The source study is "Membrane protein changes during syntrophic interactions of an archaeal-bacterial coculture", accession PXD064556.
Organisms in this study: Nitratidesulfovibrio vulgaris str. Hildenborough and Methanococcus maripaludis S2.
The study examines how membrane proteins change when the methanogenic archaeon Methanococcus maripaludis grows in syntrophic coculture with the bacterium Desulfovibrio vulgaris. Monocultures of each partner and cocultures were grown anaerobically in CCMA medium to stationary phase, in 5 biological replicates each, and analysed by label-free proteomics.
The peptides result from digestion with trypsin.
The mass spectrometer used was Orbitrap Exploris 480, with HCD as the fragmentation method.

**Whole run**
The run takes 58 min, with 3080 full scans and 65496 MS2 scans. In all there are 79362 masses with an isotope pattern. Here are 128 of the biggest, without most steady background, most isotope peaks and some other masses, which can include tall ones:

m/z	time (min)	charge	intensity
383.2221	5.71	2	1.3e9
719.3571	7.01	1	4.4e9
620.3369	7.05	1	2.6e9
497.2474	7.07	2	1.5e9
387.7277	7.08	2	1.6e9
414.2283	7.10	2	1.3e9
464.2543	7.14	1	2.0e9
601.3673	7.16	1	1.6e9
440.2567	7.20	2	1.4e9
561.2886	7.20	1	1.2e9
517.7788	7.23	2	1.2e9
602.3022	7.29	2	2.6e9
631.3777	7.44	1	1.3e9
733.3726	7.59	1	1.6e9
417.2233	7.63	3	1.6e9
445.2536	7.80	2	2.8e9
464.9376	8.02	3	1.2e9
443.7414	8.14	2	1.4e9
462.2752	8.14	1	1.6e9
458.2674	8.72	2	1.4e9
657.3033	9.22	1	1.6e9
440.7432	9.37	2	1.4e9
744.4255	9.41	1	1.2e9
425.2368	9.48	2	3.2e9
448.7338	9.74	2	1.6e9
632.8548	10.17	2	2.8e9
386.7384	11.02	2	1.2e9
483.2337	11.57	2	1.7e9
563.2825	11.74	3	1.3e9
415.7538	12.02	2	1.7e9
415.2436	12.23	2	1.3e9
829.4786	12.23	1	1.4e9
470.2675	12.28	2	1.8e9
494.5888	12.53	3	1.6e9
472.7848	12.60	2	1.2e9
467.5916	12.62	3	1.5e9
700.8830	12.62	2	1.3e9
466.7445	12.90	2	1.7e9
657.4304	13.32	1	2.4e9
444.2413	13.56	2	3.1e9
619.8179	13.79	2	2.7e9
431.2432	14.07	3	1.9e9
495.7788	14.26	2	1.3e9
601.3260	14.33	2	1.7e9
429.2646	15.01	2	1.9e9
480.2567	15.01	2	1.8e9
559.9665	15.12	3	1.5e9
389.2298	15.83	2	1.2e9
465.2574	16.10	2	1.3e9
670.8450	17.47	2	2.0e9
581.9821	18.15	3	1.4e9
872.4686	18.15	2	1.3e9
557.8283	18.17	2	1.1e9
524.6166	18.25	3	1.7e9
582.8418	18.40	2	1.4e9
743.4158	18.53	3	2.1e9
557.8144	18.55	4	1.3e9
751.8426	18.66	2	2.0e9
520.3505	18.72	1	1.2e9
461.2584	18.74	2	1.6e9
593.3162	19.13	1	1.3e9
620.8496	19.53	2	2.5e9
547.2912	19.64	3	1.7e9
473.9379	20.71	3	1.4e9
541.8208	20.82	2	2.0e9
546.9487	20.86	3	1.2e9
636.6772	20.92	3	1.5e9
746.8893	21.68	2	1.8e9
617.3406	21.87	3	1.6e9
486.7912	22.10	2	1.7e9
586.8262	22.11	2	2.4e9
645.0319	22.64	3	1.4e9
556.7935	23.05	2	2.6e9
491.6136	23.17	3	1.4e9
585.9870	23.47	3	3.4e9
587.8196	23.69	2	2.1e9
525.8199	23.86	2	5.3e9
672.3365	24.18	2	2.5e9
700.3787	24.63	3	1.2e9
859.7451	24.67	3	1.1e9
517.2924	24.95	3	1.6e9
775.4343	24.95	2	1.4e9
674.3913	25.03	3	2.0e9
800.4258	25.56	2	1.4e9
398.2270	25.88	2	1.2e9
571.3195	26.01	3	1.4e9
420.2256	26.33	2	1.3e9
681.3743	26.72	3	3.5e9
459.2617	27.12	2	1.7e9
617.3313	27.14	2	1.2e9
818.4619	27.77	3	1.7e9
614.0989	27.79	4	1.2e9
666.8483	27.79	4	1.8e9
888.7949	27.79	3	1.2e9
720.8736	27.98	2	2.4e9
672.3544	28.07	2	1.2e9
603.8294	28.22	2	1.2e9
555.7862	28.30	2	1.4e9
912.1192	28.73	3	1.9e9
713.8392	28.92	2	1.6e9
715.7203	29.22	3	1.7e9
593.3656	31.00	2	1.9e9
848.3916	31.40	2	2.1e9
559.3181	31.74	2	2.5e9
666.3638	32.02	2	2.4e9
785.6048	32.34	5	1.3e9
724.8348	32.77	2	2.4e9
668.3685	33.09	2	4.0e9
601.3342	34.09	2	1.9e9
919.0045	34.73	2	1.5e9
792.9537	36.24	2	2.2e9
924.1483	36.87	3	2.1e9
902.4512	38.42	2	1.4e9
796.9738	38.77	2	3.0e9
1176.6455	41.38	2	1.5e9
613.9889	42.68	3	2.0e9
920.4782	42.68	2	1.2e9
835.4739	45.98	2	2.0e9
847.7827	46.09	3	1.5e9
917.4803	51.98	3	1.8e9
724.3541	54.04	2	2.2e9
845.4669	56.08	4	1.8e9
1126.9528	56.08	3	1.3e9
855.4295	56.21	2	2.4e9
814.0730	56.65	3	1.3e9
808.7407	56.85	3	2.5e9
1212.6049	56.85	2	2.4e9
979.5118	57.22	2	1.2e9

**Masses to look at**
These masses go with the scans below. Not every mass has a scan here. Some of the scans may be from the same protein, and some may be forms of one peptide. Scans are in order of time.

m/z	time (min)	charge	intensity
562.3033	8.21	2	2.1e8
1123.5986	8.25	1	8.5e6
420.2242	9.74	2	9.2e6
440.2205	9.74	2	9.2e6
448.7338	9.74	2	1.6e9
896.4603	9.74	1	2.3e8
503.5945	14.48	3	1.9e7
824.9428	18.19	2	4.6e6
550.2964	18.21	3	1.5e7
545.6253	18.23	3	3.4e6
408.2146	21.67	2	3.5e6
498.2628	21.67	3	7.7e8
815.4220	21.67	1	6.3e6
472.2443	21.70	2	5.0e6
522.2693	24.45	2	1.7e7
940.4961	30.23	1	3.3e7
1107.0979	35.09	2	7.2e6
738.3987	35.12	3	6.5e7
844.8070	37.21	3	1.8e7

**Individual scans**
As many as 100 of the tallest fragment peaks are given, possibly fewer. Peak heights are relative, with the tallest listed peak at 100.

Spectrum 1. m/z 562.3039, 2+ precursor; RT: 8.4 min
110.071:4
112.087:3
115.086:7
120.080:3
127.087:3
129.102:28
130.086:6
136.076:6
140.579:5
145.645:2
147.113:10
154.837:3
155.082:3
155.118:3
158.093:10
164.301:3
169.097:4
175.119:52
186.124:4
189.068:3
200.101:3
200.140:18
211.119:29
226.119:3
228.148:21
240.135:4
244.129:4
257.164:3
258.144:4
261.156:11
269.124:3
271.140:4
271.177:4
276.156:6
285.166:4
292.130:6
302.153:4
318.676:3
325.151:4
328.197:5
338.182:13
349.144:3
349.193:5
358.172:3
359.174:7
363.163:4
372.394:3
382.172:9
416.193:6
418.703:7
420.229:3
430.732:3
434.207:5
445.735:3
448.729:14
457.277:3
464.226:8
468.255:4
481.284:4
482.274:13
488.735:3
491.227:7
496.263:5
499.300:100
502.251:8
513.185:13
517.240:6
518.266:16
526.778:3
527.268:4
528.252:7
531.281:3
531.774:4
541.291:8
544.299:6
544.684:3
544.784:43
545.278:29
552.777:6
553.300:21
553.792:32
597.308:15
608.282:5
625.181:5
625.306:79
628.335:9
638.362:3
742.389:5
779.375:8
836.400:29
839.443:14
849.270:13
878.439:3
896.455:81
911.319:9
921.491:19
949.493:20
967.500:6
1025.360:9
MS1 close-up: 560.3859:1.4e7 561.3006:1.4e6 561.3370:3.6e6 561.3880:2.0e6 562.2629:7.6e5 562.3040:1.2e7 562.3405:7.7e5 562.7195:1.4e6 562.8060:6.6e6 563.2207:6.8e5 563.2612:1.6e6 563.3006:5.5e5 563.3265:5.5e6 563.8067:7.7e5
Putative peptide: ARGPNEPGGIR 0.99
Ions assigned: 112.087 immonium R-17, 127.087 int. GP-28, 155.082 int. GP, 158.093 y1-17, 175.119 y1, 211.119 b2-17, 228.148 b2, 269.124 int. GPN, 271.177 y2-17, 285.166 b3, 328.197 y3-17, 418.703 b9^2, 420.229 y8^2, 448.729 y9^2, 482.274 y5-17, 496.263 b5, 499.300 y5, 518.266 y10-17^2, 526.778 y10^2, 553.300 parent-18^2, 553.792 parent-17^2, 597.308 a6, 608.282 b6-17, 625.306 b6, 628.335 y6, 742.389 y7, 779.375 b8, 836.400 b9, 839.443 y8, 878.439 y9-18, 896.455 y9, 921.491 a10, 949.493 b10

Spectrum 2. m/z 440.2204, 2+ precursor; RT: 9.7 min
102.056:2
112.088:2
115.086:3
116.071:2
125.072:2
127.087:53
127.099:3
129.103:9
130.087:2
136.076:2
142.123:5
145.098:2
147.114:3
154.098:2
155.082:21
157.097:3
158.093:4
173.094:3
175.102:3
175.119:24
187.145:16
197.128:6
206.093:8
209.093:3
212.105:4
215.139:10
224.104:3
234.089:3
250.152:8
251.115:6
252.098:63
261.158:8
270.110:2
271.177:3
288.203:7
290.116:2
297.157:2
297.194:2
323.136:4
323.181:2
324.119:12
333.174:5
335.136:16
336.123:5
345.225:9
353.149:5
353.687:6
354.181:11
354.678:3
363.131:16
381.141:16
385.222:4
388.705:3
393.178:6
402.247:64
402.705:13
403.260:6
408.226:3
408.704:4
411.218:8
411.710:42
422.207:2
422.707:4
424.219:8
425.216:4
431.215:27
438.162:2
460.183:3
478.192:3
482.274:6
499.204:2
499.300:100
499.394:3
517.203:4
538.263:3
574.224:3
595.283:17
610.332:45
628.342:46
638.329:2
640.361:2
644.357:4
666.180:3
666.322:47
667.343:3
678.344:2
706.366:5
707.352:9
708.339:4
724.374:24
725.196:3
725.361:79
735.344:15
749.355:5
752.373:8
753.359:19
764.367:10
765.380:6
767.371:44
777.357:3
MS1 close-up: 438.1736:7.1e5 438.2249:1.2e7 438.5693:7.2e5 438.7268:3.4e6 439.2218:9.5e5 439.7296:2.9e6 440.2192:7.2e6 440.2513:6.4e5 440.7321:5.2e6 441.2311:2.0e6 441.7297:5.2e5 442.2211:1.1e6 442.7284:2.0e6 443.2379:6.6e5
Compared with scan 1, this peptide measures about 244.17 Da lighter. Shared peaks include scan 1's y1, y5 and y6. Moved by the same mass: that scan's b5 to 252.098 (b3 here), b6 to 381.141 (b4 here).
Putative peptide: GPN(-17.03)EPGGIR 0.90
Ions assigned: 102.056 immonium E, 112.088 immonium R-17, 127.087 a2, 155.082 b2, 158.093 y1-17, 175.119 y1, 212.105 int. PGG, 224.104 a3, 234.089 b3-18, 250.152 y5^2, 252.098 b3, 271.177 y2-17, 288.203 y2, 324.119 int. PN(-17.03)E, 345.225 y3, 353.149 a4, 354.181 y7-18^2, 363.131 b4-18, 381.141 b4, 385.222 y4-17, 402.247 y4, 402.705 y8-18^2, 411.710 y8^2, 431.215 parent-18^2, 460.183 b5-18, 478.192 b5, 482.274 y5-17, 499.300 y5, 517.203 b6-18, 574.224 b7-18, 610.332 y6-18, 628.342 y6, 707.352 y7-18, 708.339 y7-17, 725.361 y7

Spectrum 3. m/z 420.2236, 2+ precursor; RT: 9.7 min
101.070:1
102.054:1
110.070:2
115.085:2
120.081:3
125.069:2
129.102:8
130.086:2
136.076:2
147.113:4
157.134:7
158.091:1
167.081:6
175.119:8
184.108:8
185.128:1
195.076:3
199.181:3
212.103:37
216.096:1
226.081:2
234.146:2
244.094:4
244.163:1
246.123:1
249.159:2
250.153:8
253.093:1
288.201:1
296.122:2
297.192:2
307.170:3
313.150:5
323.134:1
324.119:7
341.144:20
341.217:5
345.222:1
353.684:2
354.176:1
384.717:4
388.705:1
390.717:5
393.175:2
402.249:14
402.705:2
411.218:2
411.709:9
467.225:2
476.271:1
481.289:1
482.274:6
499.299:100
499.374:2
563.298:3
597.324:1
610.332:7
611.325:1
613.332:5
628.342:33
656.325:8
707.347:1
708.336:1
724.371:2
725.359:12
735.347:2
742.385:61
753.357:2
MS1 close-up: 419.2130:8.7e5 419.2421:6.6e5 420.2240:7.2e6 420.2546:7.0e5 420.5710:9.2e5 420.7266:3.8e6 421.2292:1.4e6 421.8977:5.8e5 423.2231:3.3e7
Relative to scan 1, this peptide measures about 284.16 Da lighter. The peaks in common include scan 1's y1, y5, y6 and y7. Shifted by that mass: that scan's b5 to 212.103 (b2 here), b6 to 341.144 (b3 here).
Putative peptide: PNEPGGIR 0.99
Ions assigned: 102.054 immonium E, 158.091 y1-17, 175.119 y1, 184.108 a2, 195.076 b2-17, 212.103 b2, 216.096 int. NE-28, 226.081 int. NE-18, 244.094 int. NE, 250.153 y5^2, 288.201 y2, 313.150 a3, 323.134 b3-18, 324.119 b3-17, 341.144 b3, 345.222 y3, 402.249 y4, 411.218 parent-18^2, 411.709 parent-17^2, 482.274 y5-17, 499.299 y5, 610.332 y6-18, 628.342 y6, 724.371 y7-18, 725.359 y7-17, 742.385 y7

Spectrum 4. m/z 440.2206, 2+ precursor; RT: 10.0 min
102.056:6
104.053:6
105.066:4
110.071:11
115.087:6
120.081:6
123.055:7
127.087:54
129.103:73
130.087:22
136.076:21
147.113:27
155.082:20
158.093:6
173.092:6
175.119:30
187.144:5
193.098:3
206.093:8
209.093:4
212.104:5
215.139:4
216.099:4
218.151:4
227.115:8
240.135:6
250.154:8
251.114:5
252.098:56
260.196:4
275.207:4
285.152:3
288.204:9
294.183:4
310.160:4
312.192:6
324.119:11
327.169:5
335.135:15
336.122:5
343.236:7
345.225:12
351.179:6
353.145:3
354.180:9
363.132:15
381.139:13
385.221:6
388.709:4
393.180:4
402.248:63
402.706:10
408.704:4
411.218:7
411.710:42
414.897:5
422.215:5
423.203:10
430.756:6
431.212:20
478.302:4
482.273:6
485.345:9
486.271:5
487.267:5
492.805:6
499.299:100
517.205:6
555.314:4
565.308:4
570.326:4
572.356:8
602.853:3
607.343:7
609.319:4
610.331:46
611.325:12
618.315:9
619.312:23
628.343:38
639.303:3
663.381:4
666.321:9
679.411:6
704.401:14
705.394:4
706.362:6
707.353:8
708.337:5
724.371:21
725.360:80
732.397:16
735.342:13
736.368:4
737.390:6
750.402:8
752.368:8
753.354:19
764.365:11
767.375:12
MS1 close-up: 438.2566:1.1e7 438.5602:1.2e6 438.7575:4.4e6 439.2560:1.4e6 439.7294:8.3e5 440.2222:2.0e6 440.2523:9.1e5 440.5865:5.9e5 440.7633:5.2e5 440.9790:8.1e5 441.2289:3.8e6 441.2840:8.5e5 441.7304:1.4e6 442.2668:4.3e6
Same precursor as scan 2 and at about the same time. Recurring here: that scan's y2, y3, y4, y5, y5^2, y6, y7 and y8^2.
Putative peptide: GPN(-17.03)EPGGIR 0.75
Ions assigned: 102.056 immonium E, 127.087 a2, 155.082 b2, 158.093 y1-17, 175.119 y1, 212.104 int. PGG, 250.154 y5^2, 252.098 b3, 288.204 y2, 324.119 int. PN(-17.03)E, 345.225 y3, 353.145 a4, 354.180 y7-18^2, 363.132 b4-18, 381.139 b4, 385.221 y4-17, 402.248 y4, 402.706 y8-18^2, 411.710 y8^2, 431.212 parent-18^2, 482.273 y5-17, 499.299 y5, 517.205 b6-18, 610.331 y6-18, 628.343 y6, 707.353 y7-18, 708.337 y7-17, 725.360 y7

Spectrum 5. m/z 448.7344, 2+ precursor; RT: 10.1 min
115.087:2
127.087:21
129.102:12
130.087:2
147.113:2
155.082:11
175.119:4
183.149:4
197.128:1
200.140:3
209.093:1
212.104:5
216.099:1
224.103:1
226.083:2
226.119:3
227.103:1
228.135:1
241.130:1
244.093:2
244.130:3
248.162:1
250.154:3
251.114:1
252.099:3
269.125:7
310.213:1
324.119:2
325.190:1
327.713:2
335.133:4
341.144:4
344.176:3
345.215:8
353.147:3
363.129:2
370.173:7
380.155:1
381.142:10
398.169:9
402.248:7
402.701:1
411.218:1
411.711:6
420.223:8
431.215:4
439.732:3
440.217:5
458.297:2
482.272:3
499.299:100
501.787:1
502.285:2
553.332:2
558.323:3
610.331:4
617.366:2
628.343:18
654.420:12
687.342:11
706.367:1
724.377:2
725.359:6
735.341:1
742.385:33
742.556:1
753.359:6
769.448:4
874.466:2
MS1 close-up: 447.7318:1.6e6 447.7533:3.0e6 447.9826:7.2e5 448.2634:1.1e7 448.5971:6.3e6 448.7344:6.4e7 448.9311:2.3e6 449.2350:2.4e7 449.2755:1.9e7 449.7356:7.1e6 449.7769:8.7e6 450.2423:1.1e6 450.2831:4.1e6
Compared with scan 2, the neutral mass is about 17.03 Da heavier. Recurring here: that scan's b2, y1, y4, y5, y5^2 and y6. Moved by the same mass, divided by the ion's charge: scan 2's b3 to 269.125, b4 to 398.169, y7 to 742.385, y8^2 to 420.223.
Putative peptide: GPNEPGGIR 0.99
Ions assigned: 127.087 a2, 155.082 b2, 175.119 y1, 209.093 int. EP-18, 212.104 int. PN, 216.099 int. NE-28, 226.083 int. NE-18, 227.103 int. EP, 228.135 int. GGI, 241.130 a3, 244.093 int. NE, 250.154 y5^2, 251.114 b3-18, 252.099 b3-17, 269.125 b3, 325.190 int. PGGI, 341.144 int. PNE, 370.173 a4, 380.155 b4-18, 381.142 b4-17, 398.169 b4, 402.248 y4, 411.218 y8-18^2, 411.711 y8-17^2, 420.223 y8^2, 439.732 parent-18^2, 440.217 parent-17^2, 482.272 y5-17, 499.299 y5, 610.331 y6-18, 628.343 y6, 724.377 y7-18, 725.359 y7-17, 742.385 y7

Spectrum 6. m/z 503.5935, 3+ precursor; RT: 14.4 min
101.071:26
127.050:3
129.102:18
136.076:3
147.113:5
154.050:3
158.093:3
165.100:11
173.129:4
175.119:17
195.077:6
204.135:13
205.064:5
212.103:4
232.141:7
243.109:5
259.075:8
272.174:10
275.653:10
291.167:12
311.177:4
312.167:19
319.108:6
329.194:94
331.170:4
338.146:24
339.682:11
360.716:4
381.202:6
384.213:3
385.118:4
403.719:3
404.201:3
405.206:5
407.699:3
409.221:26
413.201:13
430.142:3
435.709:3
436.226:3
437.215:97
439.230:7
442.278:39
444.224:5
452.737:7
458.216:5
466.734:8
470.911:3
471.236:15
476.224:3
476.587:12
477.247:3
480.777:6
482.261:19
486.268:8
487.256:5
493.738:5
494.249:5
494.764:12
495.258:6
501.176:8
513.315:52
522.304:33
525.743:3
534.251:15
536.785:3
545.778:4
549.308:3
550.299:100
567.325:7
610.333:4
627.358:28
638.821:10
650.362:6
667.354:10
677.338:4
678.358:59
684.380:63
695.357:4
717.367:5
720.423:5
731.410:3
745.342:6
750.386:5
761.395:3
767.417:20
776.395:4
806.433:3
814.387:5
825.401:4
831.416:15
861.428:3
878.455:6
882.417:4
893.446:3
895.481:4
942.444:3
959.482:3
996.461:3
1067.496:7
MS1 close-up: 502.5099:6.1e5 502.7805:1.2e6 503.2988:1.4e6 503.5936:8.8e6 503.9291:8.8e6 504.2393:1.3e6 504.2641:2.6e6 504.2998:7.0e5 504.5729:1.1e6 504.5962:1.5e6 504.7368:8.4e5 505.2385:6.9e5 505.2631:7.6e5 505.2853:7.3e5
Putative peptide: unknown

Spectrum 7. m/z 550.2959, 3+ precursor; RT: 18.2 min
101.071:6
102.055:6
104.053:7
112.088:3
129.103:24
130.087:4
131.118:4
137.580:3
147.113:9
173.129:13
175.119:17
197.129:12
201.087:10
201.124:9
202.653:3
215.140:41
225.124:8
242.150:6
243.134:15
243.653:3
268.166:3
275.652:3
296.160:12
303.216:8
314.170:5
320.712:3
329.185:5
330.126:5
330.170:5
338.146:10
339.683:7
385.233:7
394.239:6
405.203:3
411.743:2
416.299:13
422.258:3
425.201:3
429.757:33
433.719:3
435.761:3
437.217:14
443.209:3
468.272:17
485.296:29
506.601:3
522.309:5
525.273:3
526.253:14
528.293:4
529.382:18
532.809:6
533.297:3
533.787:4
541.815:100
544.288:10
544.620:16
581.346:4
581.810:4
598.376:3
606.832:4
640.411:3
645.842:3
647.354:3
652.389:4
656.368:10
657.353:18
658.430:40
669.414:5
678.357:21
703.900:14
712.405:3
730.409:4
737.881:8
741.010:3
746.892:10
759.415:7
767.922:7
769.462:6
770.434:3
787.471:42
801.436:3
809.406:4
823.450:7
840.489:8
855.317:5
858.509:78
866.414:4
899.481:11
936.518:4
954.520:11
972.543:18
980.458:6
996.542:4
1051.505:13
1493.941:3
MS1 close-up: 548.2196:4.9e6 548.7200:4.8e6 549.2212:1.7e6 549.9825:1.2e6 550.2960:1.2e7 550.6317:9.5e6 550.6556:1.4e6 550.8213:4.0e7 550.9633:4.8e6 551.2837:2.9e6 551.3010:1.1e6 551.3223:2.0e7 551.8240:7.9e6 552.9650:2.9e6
Putative peptide: none found

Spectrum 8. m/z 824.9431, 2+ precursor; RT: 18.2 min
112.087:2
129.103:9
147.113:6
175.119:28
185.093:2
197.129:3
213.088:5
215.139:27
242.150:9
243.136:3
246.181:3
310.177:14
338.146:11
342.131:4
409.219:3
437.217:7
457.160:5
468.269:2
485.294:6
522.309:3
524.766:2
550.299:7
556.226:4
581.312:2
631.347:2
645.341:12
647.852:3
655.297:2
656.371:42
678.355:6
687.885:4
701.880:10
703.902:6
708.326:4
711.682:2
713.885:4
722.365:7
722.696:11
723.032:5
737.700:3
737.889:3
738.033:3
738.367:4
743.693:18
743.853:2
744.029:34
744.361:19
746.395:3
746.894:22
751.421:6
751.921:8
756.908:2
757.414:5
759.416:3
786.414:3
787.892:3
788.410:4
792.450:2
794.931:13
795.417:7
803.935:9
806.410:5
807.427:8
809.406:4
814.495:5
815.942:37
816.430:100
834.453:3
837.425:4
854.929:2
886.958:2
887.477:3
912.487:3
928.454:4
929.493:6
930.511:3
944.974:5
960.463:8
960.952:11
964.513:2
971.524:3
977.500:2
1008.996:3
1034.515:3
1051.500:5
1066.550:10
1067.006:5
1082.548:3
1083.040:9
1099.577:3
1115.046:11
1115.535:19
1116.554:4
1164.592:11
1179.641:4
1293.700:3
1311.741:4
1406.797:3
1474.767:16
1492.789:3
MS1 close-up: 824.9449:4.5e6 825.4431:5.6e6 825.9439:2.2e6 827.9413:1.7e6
Putative peptide: no peptide assigned

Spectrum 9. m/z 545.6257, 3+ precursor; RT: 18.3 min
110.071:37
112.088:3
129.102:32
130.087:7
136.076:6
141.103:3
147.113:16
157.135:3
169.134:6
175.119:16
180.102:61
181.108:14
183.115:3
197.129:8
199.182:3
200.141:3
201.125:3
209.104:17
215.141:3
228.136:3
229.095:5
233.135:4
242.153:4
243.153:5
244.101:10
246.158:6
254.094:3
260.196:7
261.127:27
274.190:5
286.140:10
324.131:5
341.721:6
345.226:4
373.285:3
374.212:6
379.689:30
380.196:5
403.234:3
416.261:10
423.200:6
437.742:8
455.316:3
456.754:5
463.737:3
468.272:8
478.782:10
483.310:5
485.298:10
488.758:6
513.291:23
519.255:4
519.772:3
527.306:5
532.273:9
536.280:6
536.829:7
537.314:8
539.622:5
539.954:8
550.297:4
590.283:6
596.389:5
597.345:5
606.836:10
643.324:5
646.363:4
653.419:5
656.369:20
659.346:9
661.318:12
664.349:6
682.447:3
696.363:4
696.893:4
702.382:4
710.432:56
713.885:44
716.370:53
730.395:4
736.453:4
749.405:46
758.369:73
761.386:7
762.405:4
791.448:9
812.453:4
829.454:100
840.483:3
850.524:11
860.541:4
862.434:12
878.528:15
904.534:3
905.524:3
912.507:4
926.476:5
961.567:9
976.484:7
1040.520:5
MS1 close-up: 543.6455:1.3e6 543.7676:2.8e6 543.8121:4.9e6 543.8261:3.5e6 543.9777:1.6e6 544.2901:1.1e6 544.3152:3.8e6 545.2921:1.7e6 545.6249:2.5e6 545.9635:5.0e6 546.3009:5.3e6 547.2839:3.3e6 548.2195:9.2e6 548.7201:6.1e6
Putative peptide: HADVIQMGNALPGRR 0.99
Ions assigned: 110.071 immonium H, 112.088 immonium R-17, 175.119 y1, 181.108 a2, 209.104 b2, 243.153 y4^2, 286.140 int. ADV, 324.131 b3, 423.200 b4, 468.272 y4-17, 485.298 y4, 519.255 b10^2, 536.280 b5, 539.622 parent-18^3, 539.954 parent-17^3, 550.297 y10^2, 606.836 y11^2, 656.369 y12^2, 664.349 b6, 713.885 y13^2, 749.405 y14^2, 840.483 y8

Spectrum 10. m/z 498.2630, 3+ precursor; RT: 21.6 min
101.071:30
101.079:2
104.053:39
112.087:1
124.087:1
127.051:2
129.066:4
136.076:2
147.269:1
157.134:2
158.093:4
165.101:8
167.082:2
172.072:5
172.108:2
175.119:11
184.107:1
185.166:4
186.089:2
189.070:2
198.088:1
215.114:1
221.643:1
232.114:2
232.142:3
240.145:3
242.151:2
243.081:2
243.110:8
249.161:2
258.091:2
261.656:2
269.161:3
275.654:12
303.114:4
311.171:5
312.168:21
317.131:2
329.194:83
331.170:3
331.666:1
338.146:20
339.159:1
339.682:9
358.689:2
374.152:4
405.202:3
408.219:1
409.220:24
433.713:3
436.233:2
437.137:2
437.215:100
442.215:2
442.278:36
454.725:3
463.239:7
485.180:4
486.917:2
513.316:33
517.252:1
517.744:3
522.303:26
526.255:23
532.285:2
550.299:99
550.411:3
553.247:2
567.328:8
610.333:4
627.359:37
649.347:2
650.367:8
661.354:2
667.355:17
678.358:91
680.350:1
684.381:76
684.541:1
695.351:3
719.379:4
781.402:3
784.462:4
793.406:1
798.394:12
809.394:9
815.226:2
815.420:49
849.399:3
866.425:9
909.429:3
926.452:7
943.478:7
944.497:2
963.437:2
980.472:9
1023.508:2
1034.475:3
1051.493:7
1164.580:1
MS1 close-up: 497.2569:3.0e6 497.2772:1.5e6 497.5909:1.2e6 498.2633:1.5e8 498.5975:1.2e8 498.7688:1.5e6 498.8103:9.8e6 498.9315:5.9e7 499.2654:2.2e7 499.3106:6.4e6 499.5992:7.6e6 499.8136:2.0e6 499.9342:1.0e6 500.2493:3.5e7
Putative peptide: none found

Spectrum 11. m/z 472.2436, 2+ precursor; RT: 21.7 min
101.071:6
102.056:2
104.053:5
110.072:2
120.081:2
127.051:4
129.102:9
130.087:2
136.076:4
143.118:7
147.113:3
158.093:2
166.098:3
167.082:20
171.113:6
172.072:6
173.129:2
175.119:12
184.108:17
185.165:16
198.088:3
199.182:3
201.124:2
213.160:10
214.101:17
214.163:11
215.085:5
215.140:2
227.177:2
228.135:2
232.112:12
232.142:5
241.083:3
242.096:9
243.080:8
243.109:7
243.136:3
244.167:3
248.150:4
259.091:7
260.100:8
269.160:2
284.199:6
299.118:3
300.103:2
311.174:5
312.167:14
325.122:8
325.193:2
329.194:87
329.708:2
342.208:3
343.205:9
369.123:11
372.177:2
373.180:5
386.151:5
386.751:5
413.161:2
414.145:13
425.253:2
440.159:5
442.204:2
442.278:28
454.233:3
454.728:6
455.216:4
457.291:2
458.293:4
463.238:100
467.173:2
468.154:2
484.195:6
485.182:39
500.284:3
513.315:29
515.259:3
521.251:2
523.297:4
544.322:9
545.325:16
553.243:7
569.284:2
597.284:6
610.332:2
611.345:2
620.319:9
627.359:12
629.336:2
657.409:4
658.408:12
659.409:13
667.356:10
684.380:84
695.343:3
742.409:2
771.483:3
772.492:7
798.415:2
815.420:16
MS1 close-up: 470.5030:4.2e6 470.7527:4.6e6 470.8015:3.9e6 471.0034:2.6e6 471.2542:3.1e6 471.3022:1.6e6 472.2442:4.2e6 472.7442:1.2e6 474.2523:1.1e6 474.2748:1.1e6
Putative peptide: QMGNALPGR 0.99
Ions assigned: 101.071 a1, 104.053 immonium M, 158.093 y1-17, 172.072 int. GN, 175.119 y1, 232.112 a2, 232.142 y2, 242.096 b2-18, 243.080 b2-17, 243.109 int. GNA, 299.118 b3-18, 300.103 b3-17, 312.167 y3-17, 329.194 y3, 413.161 b4-18, 414.145 b4-17, 425.253 y4-17, 442.278 y4, 463.238 parent-18^2, 484.195 b5-18, 485.182 b5-17, 513.315 y5, 597.284 b6-18, 610.332 y6-17, 627.359 y6, 667.356 y7-17, 684.380 y7, 815.420 y8

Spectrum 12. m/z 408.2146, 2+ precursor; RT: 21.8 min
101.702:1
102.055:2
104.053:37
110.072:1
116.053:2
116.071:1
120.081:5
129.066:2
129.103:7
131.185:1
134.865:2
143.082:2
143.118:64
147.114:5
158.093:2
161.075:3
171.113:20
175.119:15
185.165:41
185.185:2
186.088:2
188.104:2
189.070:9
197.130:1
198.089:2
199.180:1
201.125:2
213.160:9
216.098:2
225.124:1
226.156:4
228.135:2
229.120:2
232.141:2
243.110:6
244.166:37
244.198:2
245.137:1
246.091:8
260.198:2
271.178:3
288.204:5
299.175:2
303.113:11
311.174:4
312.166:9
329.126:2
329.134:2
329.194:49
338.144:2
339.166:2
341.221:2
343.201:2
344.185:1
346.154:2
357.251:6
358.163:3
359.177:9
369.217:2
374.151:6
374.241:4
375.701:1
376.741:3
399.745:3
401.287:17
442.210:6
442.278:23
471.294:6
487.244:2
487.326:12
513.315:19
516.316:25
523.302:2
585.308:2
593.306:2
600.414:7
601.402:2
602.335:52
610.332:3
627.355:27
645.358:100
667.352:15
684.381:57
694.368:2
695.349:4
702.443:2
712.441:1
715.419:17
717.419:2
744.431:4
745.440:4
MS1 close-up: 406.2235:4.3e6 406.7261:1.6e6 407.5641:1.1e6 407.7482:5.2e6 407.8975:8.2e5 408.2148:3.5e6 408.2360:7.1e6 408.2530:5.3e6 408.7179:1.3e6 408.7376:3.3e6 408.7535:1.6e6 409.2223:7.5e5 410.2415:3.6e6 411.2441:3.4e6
Relative to scan 11, the neutral mass is about 128.06 Da lighter. Recurring here: that scan's y1, y2, y3, y4, y5, y6 and y7.
Putative peptide: MGNALPGR 0.99
Ions assigned: 104.053 immonium M, 158.093 y1-17, 161.075 a2, 175.119 y1, 189.070 b2, 232.141 y2, 243.110 int. GNA, 303.113 b3, 312.166 y3-17, 329.194 y3, 346.154 a4, 374.151 b4, 442.278 y4, 513.315 y5, 610.332 y6-17, 627.355 y6, 667.352 y7-17, 684.381 y7

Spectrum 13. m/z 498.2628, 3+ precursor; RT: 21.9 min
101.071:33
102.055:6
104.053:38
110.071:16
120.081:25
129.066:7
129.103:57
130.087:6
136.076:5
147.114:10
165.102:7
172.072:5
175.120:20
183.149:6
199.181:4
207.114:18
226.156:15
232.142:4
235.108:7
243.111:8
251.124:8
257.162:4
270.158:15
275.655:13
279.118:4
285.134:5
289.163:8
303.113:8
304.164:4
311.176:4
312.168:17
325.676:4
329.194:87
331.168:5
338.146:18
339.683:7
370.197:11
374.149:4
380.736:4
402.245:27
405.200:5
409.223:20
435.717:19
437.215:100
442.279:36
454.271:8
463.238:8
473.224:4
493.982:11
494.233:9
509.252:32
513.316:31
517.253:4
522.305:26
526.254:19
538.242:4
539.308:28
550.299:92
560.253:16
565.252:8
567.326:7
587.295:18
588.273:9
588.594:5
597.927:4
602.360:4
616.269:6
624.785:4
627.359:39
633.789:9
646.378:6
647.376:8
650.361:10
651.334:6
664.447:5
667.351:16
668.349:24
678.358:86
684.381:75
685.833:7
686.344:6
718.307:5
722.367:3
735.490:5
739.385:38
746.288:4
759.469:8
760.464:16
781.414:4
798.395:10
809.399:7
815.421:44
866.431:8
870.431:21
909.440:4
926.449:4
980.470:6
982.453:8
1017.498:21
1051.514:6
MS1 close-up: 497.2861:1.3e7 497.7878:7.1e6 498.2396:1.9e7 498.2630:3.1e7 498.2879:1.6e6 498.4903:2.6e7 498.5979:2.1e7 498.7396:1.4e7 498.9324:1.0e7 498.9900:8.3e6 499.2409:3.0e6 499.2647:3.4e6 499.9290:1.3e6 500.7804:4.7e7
Putative peptide: none found

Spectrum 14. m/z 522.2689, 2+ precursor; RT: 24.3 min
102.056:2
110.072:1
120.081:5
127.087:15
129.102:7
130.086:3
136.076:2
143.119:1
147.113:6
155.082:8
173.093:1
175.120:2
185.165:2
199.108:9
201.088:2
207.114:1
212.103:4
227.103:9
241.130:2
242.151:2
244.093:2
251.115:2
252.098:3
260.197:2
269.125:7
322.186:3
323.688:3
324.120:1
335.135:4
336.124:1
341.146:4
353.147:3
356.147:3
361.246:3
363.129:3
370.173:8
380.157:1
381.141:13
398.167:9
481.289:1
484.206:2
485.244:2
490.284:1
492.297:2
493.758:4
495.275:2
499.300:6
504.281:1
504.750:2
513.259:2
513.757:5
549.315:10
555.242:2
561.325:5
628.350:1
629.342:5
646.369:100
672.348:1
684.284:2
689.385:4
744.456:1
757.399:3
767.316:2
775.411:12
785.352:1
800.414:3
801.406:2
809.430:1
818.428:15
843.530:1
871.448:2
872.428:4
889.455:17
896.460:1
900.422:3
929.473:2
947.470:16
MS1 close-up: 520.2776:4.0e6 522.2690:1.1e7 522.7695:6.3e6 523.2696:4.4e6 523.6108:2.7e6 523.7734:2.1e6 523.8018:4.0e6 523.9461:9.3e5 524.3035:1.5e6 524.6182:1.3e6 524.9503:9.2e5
Relative to scan 5, this peptide measures about 147.07 Da heavier. Shared peaks include that scan's b2, b3 and b4. Shifted by that mass, divided by the ion's charge: that scan's y1 to 322.186 (y2 here), y4 to 549.315 (y5 here), y5 to 646.369 (y6 here), y5^2 to 323.688 (y6^2 here), y6 to 775.411 (y7 here).
Putative peptide: GPNEPGGIRF 0.99
Ions assigned: 102.056 immonium E, 120.081 immonium F, 127.087 a2, 155.082 b2, 199.108 int. EP-28, 212.103 int. PN, 227.103 int. EP, 241.130 a3, 244.093 int. NE, 251.115 b3-18, 252.098 b3-17, 269.125 b3, 322.186 y2, 323.688 y6^2, 341.146 int. PNE, 370.173 a4, 380.157 b4-18, 381.141 b4-17, 398.167 b4, 481.289 int. PGGIR, 485.244 y9-17^2, 492.297 y4, 493.758 y9^2, 513.259 parent-18^2, 513.757 parent-17^2, 549.315 y5, 629.342 y6-17, 646.369 y6, 757.399 y7-18, 775.411 y7, 871.448 y8-18, 872.428 y8-17, 889.455 y8

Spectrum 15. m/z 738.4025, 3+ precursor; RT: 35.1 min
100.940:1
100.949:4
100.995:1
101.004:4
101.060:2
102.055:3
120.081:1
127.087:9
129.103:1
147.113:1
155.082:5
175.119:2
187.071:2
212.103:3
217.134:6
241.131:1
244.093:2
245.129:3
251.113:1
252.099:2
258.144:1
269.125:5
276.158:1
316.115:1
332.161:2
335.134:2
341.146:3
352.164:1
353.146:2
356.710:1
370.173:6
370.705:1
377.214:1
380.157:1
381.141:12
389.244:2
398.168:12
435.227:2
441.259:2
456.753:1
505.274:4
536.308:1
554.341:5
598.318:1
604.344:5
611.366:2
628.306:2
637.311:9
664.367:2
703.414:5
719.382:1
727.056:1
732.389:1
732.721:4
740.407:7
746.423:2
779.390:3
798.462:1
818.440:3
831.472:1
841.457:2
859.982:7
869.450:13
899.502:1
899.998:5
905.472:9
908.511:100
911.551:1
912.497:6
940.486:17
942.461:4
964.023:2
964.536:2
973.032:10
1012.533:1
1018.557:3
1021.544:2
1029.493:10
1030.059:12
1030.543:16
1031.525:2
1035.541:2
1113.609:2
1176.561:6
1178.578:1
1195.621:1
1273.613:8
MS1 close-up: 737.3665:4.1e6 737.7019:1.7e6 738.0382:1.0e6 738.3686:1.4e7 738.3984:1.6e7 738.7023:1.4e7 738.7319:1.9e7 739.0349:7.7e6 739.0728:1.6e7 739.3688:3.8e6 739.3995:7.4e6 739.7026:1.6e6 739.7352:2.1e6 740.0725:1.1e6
Against scan 14, the neutral mass is about 1169.66 Da heavier. Shared peaks include that scan's b2, b3 and b4. Moved by the same mass, divided by the ion's charge: that scan's y6^2 to 908.511 (y17^2 here).
Putative peptide: GPNEPGGIRFGILSDVVQTTR 0.90
Ions assigned: 102.055 immonium E, 120.081 immonium F, 127.087 a2, 155.082 b2, 175.119 y1, 212.103 int. PN, 241.131 a3, 244.093 int. NE, 251.113 b3-18, 252.099 b3-17, 269.125 b3, 341.146 int. PNE, 370.173 a4, 377.214 y3, 380.157 b4-18, 381.141 b4-17, 398.168 b4, 505.274 y4, 598.318 b12^2, 604.344 y5, 703.414 y6, 732.389 parent-18^3, 732.721 parent-17^3, 746.423 y13^2, 818.440 y7, 831.472 y15^2, 859.982 y16^2, 899.502 y17-18^2, 899.998 y17-17^2, 905.472 y8, 908.511 y17^2, 964.023 y18-18^2, 973.032 y18^2, 1018.557 y9, 1021.544 y19-17^2, 1030.059 y19^2, 1195.621 b12
Likely co-fragmented peptide: NRGLIGEEAPFSYDQFLEK (3+), giving 147.113 y1, 276.158 y2, 441.259 b4, 536.308 y4, 554.341 b5, 611.366 b6, 664.367 y5, 740.407 b7, 869.450 b8, 940.486 b9, 942.461 y7, 1029.493 y8, 1176.561 y9, 1273.613 y10

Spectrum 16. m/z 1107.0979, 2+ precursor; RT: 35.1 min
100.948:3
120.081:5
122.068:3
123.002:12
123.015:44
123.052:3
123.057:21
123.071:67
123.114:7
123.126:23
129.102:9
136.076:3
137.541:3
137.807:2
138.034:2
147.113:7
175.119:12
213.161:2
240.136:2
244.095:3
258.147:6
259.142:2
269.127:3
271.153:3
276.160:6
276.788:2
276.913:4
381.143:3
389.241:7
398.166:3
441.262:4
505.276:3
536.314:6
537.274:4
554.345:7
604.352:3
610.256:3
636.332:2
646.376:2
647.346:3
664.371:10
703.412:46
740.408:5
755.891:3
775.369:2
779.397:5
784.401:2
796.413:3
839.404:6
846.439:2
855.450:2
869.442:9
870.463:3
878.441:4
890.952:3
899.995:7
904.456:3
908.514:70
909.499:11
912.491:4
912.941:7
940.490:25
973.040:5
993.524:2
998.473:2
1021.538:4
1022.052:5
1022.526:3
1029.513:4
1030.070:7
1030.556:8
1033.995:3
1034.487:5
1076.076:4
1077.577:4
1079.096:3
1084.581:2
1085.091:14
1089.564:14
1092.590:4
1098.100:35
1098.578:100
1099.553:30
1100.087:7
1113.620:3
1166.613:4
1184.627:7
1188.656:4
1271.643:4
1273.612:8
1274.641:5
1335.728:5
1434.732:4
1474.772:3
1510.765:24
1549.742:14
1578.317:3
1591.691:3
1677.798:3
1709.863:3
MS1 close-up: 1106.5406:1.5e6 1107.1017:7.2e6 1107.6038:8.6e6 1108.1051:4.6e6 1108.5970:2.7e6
Same neutral mass as scan 15, in a different charge state and at about the same time. Shared peaks include that scan's b4, y1, y4, y5, y6, y17^2, y18^2 and y19^2.
Putative peptide: GPNEPGGIRFGILSDVVQTTR 0.90
Ions assigned: 120.081 immonium F, 175.119 y1, 259.142 y2-17, 269.127 b3, 381.143 b4-17, 398.166 b4, 505.276 y4, 604.352 y5, 703.412 y6, 755.891 b15^2, 796.413 b16-18^2, 846.439 b17-17^2, 878.441 b9, 899.995 y17-17^2, 908.514 y17^2, 973.040 y18^2, 1021.538 y19-17^2, 1030.070 y19^2, 1098.100 parent-18^2, 1098.578 parent-17^2, 1113.620 y10-18, 1188.656 y11, 1335.728 y12, 1474.772 y13-17, 1510.765 b15
Likely co-fragmented peptide: NRGLIGEEAPFSYDQFLEK (2+), giving 147.113 y1, 271.153 b2, 389.241 y3, 441.262 b4, 536.314 y4, 554.345 b5, 664.371 y5, 740.408 b7, 779.397 y6, 940.490 b9, 1271.643 b12, 1273.612 y10, 1549.742 b14, 1677.798 b15

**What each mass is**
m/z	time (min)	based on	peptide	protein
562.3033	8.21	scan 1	ARGPNEPGGIR	mcrA
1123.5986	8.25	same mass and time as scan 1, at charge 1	ARGPNEPGGIR	mcrA
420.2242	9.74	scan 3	PNEPGGIR	mcrA
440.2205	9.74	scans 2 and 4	GPN(-17.03)EPGGIR	mcrA
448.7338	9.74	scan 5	GPNEPGGIR	mcrA
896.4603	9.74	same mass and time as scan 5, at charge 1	GPNEPGGIR	mcrA
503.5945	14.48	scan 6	not assigned	-
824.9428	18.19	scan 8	not assigned	-
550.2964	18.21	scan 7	not assigned	-
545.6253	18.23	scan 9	HADVIQMGNALPGRR	mcrA
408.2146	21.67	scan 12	MGNALPGR	mcrA
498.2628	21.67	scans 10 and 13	not assigned	-
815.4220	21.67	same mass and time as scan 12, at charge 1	MGNALPGR	mcrA
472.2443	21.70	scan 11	QMGNALPGR	mcrA
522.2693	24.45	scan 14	GPNEPGGIRF	mcrA
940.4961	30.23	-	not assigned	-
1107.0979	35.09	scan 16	GPNEPGGIRFGILSDVVQTTR	mcrA
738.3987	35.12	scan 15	GPNEPGGIRFGILSDVVQTTR	mcrA
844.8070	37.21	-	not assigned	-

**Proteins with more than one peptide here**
- Scans 1, 2, 3, 5, 9, 11, 12, 14, 15 and 16: 8 peptides of Methyl-coenzyme M reductase subunit alpha (mcrA, Q6LWZ5). These scans cover residues 261-298 of its 553 residues. Scan 4 may belong here too.